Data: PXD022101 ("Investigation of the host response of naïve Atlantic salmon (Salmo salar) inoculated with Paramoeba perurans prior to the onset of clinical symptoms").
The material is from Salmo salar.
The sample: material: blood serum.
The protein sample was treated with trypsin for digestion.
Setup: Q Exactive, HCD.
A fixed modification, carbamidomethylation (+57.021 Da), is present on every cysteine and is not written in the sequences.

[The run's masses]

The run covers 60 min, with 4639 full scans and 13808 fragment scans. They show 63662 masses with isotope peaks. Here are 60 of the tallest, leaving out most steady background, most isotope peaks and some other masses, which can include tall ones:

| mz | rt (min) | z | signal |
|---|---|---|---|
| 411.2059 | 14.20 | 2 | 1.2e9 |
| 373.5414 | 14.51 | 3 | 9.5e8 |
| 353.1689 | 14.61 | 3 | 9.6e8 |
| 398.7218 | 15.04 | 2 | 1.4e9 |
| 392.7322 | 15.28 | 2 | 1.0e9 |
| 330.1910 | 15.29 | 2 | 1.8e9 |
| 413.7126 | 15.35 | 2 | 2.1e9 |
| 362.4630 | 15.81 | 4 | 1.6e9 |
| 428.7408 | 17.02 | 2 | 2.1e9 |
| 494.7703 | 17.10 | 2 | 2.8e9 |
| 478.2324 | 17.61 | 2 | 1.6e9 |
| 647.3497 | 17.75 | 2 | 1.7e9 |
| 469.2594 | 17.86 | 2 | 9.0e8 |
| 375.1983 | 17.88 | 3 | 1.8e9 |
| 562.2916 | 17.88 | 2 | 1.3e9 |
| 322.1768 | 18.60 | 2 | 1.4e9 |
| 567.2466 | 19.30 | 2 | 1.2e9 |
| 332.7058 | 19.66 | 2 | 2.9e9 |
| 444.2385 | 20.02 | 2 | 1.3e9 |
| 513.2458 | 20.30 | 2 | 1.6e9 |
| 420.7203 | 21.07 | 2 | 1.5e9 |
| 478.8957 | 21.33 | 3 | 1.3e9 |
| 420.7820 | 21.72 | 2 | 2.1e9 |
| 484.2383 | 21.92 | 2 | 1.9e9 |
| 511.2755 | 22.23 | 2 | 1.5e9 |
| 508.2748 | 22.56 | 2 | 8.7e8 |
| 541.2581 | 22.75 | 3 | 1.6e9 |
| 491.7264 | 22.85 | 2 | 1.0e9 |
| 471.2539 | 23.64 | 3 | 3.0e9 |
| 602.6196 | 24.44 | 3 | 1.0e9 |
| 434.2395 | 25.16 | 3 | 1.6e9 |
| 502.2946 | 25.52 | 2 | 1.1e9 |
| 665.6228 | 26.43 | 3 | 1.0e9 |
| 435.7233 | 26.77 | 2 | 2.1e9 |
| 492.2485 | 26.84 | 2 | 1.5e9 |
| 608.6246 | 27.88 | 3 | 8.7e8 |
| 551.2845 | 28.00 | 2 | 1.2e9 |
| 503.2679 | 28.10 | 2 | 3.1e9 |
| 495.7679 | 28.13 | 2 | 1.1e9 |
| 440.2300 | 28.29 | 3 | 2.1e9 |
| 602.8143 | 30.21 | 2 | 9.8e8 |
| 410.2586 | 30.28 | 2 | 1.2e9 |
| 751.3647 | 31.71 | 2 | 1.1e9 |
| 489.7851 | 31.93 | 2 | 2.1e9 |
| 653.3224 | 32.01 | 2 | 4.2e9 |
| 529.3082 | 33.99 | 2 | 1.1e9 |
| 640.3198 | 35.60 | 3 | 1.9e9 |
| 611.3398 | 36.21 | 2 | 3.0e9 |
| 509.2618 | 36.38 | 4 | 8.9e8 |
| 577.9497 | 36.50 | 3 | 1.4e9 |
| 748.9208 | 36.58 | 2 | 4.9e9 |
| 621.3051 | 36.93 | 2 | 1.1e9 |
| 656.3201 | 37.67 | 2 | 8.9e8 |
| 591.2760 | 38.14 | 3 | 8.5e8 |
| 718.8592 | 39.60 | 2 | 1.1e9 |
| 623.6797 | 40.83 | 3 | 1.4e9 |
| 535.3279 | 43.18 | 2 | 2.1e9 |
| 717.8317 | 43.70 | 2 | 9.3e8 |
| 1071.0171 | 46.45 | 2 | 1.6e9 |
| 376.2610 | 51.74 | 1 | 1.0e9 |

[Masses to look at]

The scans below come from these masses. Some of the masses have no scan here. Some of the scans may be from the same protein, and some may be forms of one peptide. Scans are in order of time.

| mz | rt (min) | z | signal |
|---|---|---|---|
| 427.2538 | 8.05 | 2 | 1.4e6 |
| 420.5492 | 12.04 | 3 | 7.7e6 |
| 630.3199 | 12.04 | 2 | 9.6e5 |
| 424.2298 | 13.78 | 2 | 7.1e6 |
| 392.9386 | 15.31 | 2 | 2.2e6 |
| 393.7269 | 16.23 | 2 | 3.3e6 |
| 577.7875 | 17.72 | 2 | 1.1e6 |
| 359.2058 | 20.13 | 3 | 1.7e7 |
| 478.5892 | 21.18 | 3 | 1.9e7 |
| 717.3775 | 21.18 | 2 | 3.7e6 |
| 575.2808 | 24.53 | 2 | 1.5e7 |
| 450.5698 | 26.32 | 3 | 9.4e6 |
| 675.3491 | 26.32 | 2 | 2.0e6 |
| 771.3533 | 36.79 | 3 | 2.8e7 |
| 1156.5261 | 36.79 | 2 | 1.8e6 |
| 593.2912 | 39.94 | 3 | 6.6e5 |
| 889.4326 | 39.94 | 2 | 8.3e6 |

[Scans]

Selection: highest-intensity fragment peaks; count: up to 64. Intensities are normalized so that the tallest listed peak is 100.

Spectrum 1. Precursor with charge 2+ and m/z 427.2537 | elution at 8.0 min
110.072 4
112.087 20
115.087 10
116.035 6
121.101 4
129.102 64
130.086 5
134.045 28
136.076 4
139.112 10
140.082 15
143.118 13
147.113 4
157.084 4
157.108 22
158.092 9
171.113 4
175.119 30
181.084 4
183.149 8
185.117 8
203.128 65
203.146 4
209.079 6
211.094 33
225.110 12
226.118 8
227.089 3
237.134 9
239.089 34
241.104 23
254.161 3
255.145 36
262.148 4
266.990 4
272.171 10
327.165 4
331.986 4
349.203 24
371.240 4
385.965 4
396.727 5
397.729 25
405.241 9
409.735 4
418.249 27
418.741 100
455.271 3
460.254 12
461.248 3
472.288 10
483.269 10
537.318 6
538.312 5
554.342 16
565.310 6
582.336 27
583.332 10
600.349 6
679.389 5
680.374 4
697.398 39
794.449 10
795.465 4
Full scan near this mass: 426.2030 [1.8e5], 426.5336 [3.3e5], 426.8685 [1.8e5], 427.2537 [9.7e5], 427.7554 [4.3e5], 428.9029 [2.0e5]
Hits:
1. RPQTVPR, 0.99
From: Insulin-like growth factor-binding protein complex acid labile subunit (LOC106607361, A0A1S3S5X3)
Fragment assignments: 112.087 [imm. R-NH3], 157.108 [y1-H2O], 158.092 [y1-NH3], 175.119 [y1], 237.134 [b2-NH3], 254.161 [b2], 255.145 [y2-NH3], 272.171 [y2], 327.165 [int. PQT], 349.203 [y6^2], 371.240 [y3], 418.249 [parent-H2O^2], 418.741 [parent-NH3^2], 455.271 [a4], 472.288 [y4], 483.269 [b4], 554.342 [a5], 565.310 [b5-NH3], 582.336 [b5], 600.349 [y5], 679.389 [b6], 680.374 [y6-NH3], 697.398 [y6]

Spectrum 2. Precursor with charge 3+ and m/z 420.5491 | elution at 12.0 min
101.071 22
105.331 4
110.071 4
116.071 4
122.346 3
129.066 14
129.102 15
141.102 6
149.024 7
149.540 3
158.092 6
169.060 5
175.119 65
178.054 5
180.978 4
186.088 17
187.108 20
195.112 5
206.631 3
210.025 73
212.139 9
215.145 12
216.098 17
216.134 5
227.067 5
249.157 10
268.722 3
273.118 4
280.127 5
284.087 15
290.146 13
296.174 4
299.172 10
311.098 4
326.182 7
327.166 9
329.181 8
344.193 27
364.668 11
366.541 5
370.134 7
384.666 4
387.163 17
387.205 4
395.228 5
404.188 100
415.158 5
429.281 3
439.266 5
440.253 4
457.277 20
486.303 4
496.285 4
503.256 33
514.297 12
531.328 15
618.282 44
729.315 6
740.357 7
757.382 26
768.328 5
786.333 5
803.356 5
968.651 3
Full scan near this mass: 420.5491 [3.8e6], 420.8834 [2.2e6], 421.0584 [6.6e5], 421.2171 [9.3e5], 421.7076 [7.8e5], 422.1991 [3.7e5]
Hits:
1. KSQLGQDVNDR, 0.99
From: Apolipoprotein A-IV-like (LOC106605691, A0A1S3RXT5)
Fragment assignments: 101.071 [imm. Q], 158.092 [y1-NH3], 175.119 [y1], 186.088 [int. GQ], 216.098 [int. SQ], 216.134 [b2], 273.118 [y2-NH3], 290.146 [y2], 299.172 [int. QLG], 326.182 [b3-H2O], 327.166 [b3-NH3], 329.181 [int. SQL], 344.193 [b3], 364.668 [y6-H2O^2], 387.163 [y3-NH3], 404.188 [y3], 429.281 [a4], 439.266 [b4-H2O], 440.253 [b4-NH3], 457.277 [b4], 486.303 [a5], 496.285 [b5-H2O], 503.256 [y4], 514.297 [b5], 618.282 [y5], 729.315 [y6-NH3], 740.357 [b7-NH3], 757.382 [b7], 786.333 [y7-NH3], 803.356 [y7]

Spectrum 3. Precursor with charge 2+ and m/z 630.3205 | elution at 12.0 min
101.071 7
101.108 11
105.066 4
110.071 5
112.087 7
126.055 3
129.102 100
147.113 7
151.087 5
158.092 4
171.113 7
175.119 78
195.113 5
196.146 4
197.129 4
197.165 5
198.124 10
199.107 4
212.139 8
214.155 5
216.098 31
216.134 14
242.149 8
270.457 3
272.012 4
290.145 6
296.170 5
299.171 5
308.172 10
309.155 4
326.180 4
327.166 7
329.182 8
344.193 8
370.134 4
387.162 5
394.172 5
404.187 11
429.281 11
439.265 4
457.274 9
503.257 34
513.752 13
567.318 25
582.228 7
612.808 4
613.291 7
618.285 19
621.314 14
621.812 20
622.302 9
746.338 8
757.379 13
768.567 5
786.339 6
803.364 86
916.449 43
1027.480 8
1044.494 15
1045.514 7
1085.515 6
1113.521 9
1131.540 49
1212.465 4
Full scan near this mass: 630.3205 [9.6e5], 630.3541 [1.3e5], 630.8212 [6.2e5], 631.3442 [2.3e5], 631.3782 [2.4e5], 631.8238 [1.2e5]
The same neutral mass as scan 2, in a different charge state and at about the same time. The peaks in common include that scan's b4, b7, y1, y2, y3, y4, y5 and y7.
Hits:
1. KSQLGQDVNDR, 0.99
From: Apolipoprotein A-IV-like (LOC106605691, A0A1S3RXT5)
Fragment assignments: 101.071 [imm. Q], 101.108 [a1], 112.087 [imm. R-NH3], 158.092 [y1-NH3], 171.113 [int. LG], 175.119 [y1], 198.124 [b2-H2O], 199.107 [b2-NH3], 214.155 [int. QL-CO], 216.098 [int. SQ], 216.134 [b2], 242.149 [int. QL], 290.145 [y2], 299.171 [int. QLG], 326.180 [b3-H2O], 327.166 [b3-NH3], 329.182 [int. SQL], 344.193 [b3], 387.162 [y3-NH3], 404.187 [y3], 429.281 [a4], 439.265 [b4-H2O], 457.274 [b4], 503.257 [y4], 513.752 [y9-H2O^2], 618.285 [y5], 621.314 [parent-H2O^2], 621.812 [parent-NH3^2], 746.338 [y6], 757.379 [b7], 786.339 [y7-NH3], 803.364 [y7], 916.449 [y8], 1027.480 [y9-NH3], 1044.494 [y9], 1085.515 [b10], 1113.521 [y10-H2O], 1131.540 [y10]

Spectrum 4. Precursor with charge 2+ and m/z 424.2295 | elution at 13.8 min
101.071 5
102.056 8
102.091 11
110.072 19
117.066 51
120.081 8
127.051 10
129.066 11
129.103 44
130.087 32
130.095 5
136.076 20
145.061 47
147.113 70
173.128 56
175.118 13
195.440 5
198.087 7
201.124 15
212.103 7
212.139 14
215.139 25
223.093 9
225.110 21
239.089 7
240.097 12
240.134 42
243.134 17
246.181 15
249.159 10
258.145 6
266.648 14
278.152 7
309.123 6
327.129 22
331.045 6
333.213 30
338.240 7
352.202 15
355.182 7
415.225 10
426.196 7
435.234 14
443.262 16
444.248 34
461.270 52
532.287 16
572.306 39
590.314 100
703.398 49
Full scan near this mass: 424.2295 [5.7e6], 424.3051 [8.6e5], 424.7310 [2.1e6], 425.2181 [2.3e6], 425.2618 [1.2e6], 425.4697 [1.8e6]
Hits:
1. GSLEQSVK, 0.99
From: Apolipoprotein A-IV-like (LOC106605691, A0A1S3RXT5)
Fragment assignments: 101.071 [imm. Q], 102.056 [imm. E], 117.066 [a2], 127.051 [b2-H2O], 129.103 [y1-H2O], 130.087 [y1-NH3], 145.061 [b2], 147.113 [y1], 173.128 [int. SL-CO], 201.124 [int. SL], 215.139 [int. LE-CO], 240.134 [b3-H2O], 243.134 [int. LE], 246.181 [y2], 258.145 [b3], 333.213 [y3], 352.202 [y6^2], 415.225 [parent-H2O^2], 443.262 [y4-H2O], 444.248 [y4-NH3], 461.270 [y4], 572.306 [y5-H2O], 590.314 [y5], 703.398 [y6]

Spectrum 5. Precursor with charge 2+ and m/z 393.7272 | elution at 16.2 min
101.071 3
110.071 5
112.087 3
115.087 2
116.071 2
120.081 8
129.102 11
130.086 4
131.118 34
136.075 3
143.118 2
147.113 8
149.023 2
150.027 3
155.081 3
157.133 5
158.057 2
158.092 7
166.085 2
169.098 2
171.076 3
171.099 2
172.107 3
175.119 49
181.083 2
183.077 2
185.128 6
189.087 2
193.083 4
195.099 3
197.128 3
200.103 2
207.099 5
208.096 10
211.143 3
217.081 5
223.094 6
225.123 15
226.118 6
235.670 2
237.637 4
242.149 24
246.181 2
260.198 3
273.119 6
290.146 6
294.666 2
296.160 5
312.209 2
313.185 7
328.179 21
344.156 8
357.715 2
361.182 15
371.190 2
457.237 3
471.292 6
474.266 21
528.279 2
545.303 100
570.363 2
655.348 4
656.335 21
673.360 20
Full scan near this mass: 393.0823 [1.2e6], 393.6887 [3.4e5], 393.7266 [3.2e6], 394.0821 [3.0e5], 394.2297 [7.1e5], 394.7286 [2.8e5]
Hits:
1. IQALADR, 0.99
From: a variant or close relative of Insulin-like growth factor-binding protein complex acid labile subunit (LOC106607361, A0A1S3S5X3)
Fragment assignments: 101.071 [imm. Q], 112.087 [imm. R-NH3], 157.133 [int. AL-CO], 158.092 [y1-NH3], 172.107 [int. QA-CO], 175.119 [y1], 185.128 [int. AL], 200.103 [int. QA], 225.123 [b2-NH3], 237.637 [y4^2], 242.149 [b2], 273.119 [y2-NH3], 290.146 [y2], 296.160 [b3-NH3], 313.185 [b3], 328.179 [y6-H2O^2], 344.156 [y3-NH3], 361.182 [y3], 371.190 [int. ALAD], 457.237 [y4-NH3], 474.266 [y4], 528.279 [y5-NH3], 545.303 [y5], 655.348 [y6-H2O], 656.335 [y6-NH3], 673.360 [y6]

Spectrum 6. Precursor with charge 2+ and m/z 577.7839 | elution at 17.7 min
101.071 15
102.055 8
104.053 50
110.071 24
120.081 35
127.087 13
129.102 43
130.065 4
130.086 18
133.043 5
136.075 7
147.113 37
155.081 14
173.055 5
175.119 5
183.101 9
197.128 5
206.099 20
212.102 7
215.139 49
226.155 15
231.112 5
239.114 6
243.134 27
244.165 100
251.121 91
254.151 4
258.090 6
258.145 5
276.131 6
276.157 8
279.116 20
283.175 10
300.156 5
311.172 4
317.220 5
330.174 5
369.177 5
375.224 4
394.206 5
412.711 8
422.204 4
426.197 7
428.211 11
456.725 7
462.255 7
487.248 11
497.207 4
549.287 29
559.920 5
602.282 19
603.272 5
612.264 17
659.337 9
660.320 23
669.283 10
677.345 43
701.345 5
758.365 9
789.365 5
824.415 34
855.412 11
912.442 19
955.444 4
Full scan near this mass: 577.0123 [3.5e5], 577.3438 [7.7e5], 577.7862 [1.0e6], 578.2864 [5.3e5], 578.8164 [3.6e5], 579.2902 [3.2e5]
Hits:
1. LEGPGVDQDPK, 0.90
From: Cadherin-15 (LOC106587258, A0A1S3PTJ3)
Fragment assignments: 101.071 [imm. Q], 102.055 [imm. E], 129.102 [y1-H2O], 130.086 [y1-NH3], 147.113 [y1], 212.102 [int. GPG], 215.139 [a2], 226.155 [y2-H2O], 243.134 [b2], 244.165 [y2], 254.151 [int. PGV], 300.156 [b3], 311.172 [int. GPGV], 369.177 [int. PGVD], 428.211 [y8^2], 456.725 [y9^2], 487.248 [y4], 602.282 [y5], 612.264 [int. PGVDQD], 701.345 [y6], 758.365 [y7], 855.412 [y8], 912.442 [y9]

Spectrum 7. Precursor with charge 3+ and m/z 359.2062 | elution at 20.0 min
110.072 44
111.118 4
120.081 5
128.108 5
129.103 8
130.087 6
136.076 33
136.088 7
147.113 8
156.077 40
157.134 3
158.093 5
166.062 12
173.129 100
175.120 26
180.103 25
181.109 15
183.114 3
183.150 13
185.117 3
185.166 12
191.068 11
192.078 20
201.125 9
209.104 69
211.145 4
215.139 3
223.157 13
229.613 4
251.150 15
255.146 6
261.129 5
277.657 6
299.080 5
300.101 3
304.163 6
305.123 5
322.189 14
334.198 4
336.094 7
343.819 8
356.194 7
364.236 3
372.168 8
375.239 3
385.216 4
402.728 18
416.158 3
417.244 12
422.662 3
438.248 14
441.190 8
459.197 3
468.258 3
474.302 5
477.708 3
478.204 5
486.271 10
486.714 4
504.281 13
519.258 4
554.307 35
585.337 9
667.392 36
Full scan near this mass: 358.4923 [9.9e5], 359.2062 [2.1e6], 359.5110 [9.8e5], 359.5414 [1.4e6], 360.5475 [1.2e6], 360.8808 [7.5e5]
Hits:
1. SLAHIHLER, 0.99
From: Insulin-like growth factor-binding protein complex acid labile subunit (LOC106607361, A0A1S3S5X3)
Fragment assignments: 110.072 [imm. H], 158.093 [y1-NH3], 173.129 [a2], 175.120 [y1], 181.109 [int. AH-CO], 183.114 [b2-H2O], 201.125 [b2], 209.104 [int. AH], 223.157 [int. HI-CO], 251.150 [int. HI], 277.657 [y4^2], 304.163 [y2], 322.189 [int. LAH], 334.198 [y5^2], 364.236 [int. IHL], 402.728 [y6^2], 417.244 [y3], 438.248 [y7^2], 554.307 [y4], 667.392 [y5]

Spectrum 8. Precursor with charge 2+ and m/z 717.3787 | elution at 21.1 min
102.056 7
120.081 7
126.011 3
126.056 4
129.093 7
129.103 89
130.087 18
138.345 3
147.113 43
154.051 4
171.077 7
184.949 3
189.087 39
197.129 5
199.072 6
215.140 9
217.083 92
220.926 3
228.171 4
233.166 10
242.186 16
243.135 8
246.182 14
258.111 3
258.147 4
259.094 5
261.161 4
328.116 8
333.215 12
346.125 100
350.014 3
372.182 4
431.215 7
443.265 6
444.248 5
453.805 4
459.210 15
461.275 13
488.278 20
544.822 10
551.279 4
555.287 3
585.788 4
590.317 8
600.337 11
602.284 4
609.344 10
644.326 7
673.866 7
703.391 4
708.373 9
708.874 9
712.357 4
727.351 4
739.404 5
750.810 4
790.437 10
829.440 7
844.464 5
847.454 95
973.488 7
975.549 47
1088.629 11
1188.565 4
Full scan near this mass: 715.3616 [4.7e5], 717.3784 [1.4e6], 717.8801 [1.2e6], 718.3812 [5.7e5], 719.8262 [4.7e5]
Compared with scan 4, this peptide measures about 586.30 Da heavier. The peaks in common include scan 4's y1, y2, y3, y4 and y5.
Hits:
1. SEELKGSLEQSVK, 0.99
From: Apolipoprotein A-IV-like (LOC106605691, A0A1S3RXT5)
Fragment assignments: 102.056 [imm. E], 129.103 [y1-H2O], 130.087 [y1-NH3], 147.113 [y1], 189.087 [a2], 199.072 [b2-H2O], 215.140 [int. EL-CO], 217.083 [b2], 228.171 [y2-H2O], 242.186 [int. LK], 243.135 [int. EL], 246.182 [y2], 258.111 [int. EQ], 258.147 [int. GSL], 259.094 [int. EE], 328.116 [b3-H2O], 333.215 [y3], 346.125 [b3], 431.215 [a4], 443.265 [y4-H2O], 444.248 [y4-NH3], 459.210 [b4], 461.275 [y4], 488.278 [y9^2], 544.822 [y10^2], 551.279 [b10^2], 585.788 [b11-H2O^2], 590.317 [y5], 600.337 [y11-H2O^2], 609.344 [y11^2], 644.326 [b6], 673.866 [y12^2], 708.373 [parent-H2O^2], 708.874 [parent-NH3^2], 790.437 [y7], 829.440 [y8-H2O], 847.454 [y8], 973.488 [b9], 975.549 [y9], 1088.629 [y10], 1188.565 [b11]

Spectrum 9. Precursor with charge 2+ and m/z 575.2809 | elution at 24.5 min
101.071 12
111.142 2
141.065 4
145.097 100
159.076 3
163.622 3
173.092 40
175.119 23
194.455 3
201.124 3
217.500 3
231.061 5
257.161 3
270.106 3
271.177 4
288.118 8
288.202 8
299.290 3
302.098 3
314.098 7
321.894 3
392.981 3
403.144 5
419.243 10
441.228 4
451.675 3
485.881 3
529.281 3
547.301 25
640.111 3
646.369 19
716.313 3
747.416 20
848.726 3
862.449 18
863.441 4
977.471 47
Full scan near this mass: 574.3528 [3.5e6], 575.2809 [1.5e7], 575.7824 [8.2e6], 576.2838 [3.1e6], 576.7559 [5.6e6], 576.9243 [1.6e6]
Hits:
1. TADDTVQMIR, 0.99
From: Apolipoprotein A-IV-like (LOC106605691, A0A1S3RXT5)
Fragment assignments: 101.071 [imm. Q], 145.097 [a2], 173.092 [b2], 175.119 [y1], 201.124 [int. TV], 231.061 [int. DD], 270.106 [b3-H2O], 271.177 [y2-NH3], 288.118 [b3], 288.202 [y2], 302.098 [int. ADD], 403.144 [b4], 419.243 [y3], 547.301 [y4], 646.369 [y5], 747.416 [y6], 862.449 [y7], 977.471 [y8]

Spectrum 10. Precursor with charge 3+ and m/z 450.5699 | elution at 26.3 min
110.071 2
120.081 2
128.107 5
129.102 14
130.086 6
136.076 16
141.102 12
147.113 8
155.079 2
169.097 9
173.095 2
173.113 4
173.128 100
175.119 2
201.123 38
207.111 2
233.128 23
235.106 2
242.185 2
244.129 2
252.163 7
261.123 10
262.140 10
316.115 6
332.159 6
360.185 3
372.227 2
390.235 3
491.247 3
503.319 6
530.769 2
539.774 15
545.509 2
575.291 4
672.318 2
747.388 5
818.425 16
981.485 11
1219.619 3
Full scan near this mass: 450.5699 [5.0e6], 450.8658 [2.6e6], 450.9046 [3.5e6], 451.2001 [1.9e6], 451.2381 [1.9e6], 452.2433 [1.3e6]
Hits:
1. SLAPYAEDLKDK, 0.99
From: Apolipoprotein A-IV-like (LOC106605691, A0A1S3RXT5)
Fragment assignments: 129.102 [y1-H2O], 130.086 [y1-NH3], 136.076 [imm. Y], 141.102 [int. AP-CO], 147.113 [y1], 169.097 [int. AP], 173.128 [a2], 201.123 [b2], 207.111 [int. YA-CO], 233.128 [int. PY-CO], 235.106 [int. YA], 242.185 [int. LK], 244.129 [y2-H2O], 252.163 [y4^2], 261.123 [int. PY], 262.140 [y2], 316.115 [int. AED], 332.159 [int. APY], 360.185 [y9^3], 372.227 [y3-H2O], 390.235 [y3], 491.247 [y8^2], 503.319 [y4], 530.769 [y9-H2O^2], 539.774 [y9^2], 575.291 [y10^2], 747.388 [y6], 818.425 [y7], 981.485 [y8]

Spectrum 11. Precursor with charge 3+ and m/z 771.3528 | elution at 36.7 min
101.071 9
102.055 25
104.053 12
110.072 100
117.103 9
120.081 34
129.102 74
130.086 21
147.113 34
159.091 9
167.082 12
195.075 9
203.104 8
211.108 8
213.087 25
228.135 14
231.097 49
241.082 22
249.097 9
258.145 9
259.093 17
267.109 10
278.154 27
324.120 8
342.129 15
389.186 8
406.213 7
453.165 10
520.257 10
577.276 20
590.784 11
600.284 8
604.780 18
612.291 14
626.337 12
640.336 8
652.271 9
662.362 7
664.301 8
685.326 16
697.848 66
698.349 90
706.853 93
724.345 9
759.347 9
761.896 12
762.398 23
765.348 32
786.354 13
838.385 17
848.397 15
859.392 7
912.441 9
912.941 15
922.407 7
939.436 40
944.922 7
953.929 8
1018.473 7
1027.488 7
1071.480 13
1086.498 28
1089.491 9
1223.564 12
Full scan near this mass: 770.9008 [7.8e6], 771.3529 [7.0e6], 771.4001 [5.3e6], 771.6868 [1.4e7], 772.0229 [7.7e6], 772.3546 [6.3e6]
Hits:
1. EETEKTIEEHFTNFGNQMK, 0.99
From: Apolipoprotein C-I (apoc1, A0A1S3N6L4)
Fragment assignments: 101.071 [imm. Q], 102.055 [a1], 104.053 [imm. M], 110.072 [imm. H], 120.081 [imm. F], 129.102 [y1-H2O], 130.086 [y1-NH3], 147.113 [y1], 231.097 [a2], 241.082 [b2-H2O], 249.097 [int. EH-H2O], 258.145 [int. EK], 259.093 [b2], 267.109 [int. EH], 278.154 [y2], 342.129 [b3-H2O], 389.186 [y3-NH3], 406.213 [y3], 520.257 [y4], 577.276 [y5], 604.780 [b10-H2O^2], 612.291 [y10^2], 685.326 [y17^3], 724.345 [y6], 765.348 [parent-H2O^3], 786.354 [b13-NH3^2], 838.385 [y7], 848.397 [y14^2], 859.392 [b14-H2O^2], 912.441 [y15^2], 912.941 [y15^2 M+1], 922.407 [y8-NH3], 939.436 [y8], 944.922 [b16-H2O^2], 953.929 [b16^2], 1018.473 [y17-H2O^2], 1027.488 [y17^2], 1071.480 [b9-H2O], 1086.498 [y9], 1089.491 [b9], 1223.564 [y10]

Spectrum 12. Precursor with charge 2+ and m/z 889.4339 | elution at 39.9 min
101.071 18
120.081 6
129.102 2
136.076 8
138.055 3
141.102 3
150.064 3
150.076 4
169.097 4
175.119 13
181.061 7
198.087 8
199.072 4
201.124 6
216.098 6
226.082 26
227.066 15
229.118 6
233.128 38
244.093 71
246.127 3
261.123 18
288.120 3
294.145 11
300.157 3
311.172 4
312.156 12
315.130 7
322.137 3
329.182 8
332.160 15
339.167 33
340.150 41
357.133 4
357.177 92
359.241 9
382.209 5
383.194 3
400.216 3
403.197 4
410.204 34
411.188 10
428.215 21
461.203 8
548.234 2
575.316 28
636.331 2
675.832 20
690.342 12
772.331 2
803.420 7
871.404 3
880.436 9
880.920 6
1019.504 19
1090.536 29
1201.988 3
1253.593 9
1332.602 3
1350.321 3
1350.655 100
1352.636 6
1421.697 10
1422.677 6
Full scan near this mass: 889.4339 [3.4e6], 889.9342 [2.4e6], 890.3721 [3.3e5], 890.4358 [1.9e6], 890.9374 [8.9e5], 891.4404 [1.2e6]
Hits:
1. QDLAPYAESLDSEALR, 0.99
From: Apolipoprotein A-IV-like (LOC106605691, A0A1S3RXT5)
Fragment assignments: 101.071 [a1], 136.076 [imm. Y], 141.102 [int. AP-CO], 169.097 [int. AP], 175.119 [y1], 201.124 [int. SL], 216.098 [a2], 226.082 [b2-H2O], 227.066 [b2-NH3], 229.118 [int. DL], 233.128 [int. PY-CO], 244.093 [b2], 261.123 [int. PY], 288.120 [int. AES], 300.157 [int. DLA], 329.182 [a3], 332.160 [int. APY], 339.167 [b3-H2O], 340.150 [b3-NH3], 357.177 [b3], 359.241 [y3], 400.216 [a4], 403.197 [int. APYA], 410.204 [b4-H2O], 411.188 [b4-NH3], 428.215 [b4], 461.203 [int. PYAE], 548.234 [int. PYAES], 575.316 [y5], 675.832 [y12^2], 690.342 [y6], 803.420 [y7], 880.436 [parent-H2O^2], 880.920 [parent-NH3^2], 1019.504 [y9], 1090.536 [y10], 1253.593 [y11], 1350.655 [y12], 1421.697 [y13]

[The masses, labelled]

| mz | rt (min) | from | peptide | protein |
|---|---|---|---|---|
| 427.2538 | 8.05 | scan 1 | RPQTVPR | Insulin-like growth factor-binding protein complex acid labile subunit (A0A1S3S5X3) |
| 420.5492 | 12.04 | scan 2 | KSQLGQDVNDR | Apolipoprotein A-IV-like (A0A1S3RXT5) |
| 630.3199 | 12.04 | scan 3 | KSQLGQDVNDR | Apolipoprotein A-IV-like (A0A1S3RXT5) |
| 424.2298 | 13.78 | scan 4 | GSLEQSVK | Apolipoprotein A-IV-like (A0A1S3RXT5) |
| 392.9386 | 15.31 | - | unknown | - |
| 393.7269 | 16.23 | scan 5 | IQALADR | a variant or close relative of Insulin-like growth factor-binding protein complex acid labile subunit (A0A1S3S5X3) |
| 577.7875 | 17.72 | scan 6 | LEGPGVDQDPK | Cadherin-15 (A0A1S3PTJ3) |
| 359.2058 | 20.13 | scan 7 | SLAHIHLER | Insulin-like growth factor-binding protein complex acid labile subunit (A0A1S3S5X3) |
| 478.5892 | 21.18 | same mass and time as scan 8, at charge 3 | SEELKGSLEQSVK | Apolipoprotein A-IV-like (A0A1S3RXT5) |
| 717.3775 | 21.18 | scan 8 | SEELKGSLEQSVK | Apolipoprotein A-IV-like (A0A1S3RXT5) |
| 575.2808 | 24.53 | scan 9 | TADDTVQMIR | Apolipoprotein A-IV-like (A0A1S3RXT5) |
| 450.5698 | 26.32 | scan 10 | SLAPYAEDLKDK | Apolipoprotein A-IV-like (A0A1S3RXT5) |
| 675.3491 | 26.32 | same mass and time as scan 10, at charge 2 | SLAPYAEDLKDK | Apolipoprotein A-IV-like (A0A1S3RXT5) |
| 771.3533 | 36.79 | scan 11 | EETEKTIEEHFTNFGNQMK | apoc1 |
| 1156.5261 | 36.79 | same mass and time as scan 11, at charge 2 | EETEKTIEEHFTNFGNQMK | apoc1 |
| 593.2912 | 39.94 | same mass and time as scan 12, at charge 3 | QDLAPYAESLDSEALR | Apolipoprotein A-IV-like (A0A1S3RXT5) |
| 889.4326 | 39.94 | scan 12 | QDLAPYAESLDSEALR | Apolipoprotein A-IV-like (A0A1S3RXT5) |

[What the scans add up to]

- Scans 1, 5 and 7: 3 peptides of Insulin-like growth factor-binding protein complex acid labile subunit (LOC106607361, A0A1S3S5X3) or of its close relatives.
- Scans 2, 3, 4, 8, 9, 10 and 12: 6 peptides of Apolipoprotein A-IV-like (LOC106605691, A0A1S3RXT5). These scans cover residues 46-66, 138-153, 160-172 and 221-232 of its 255 residues.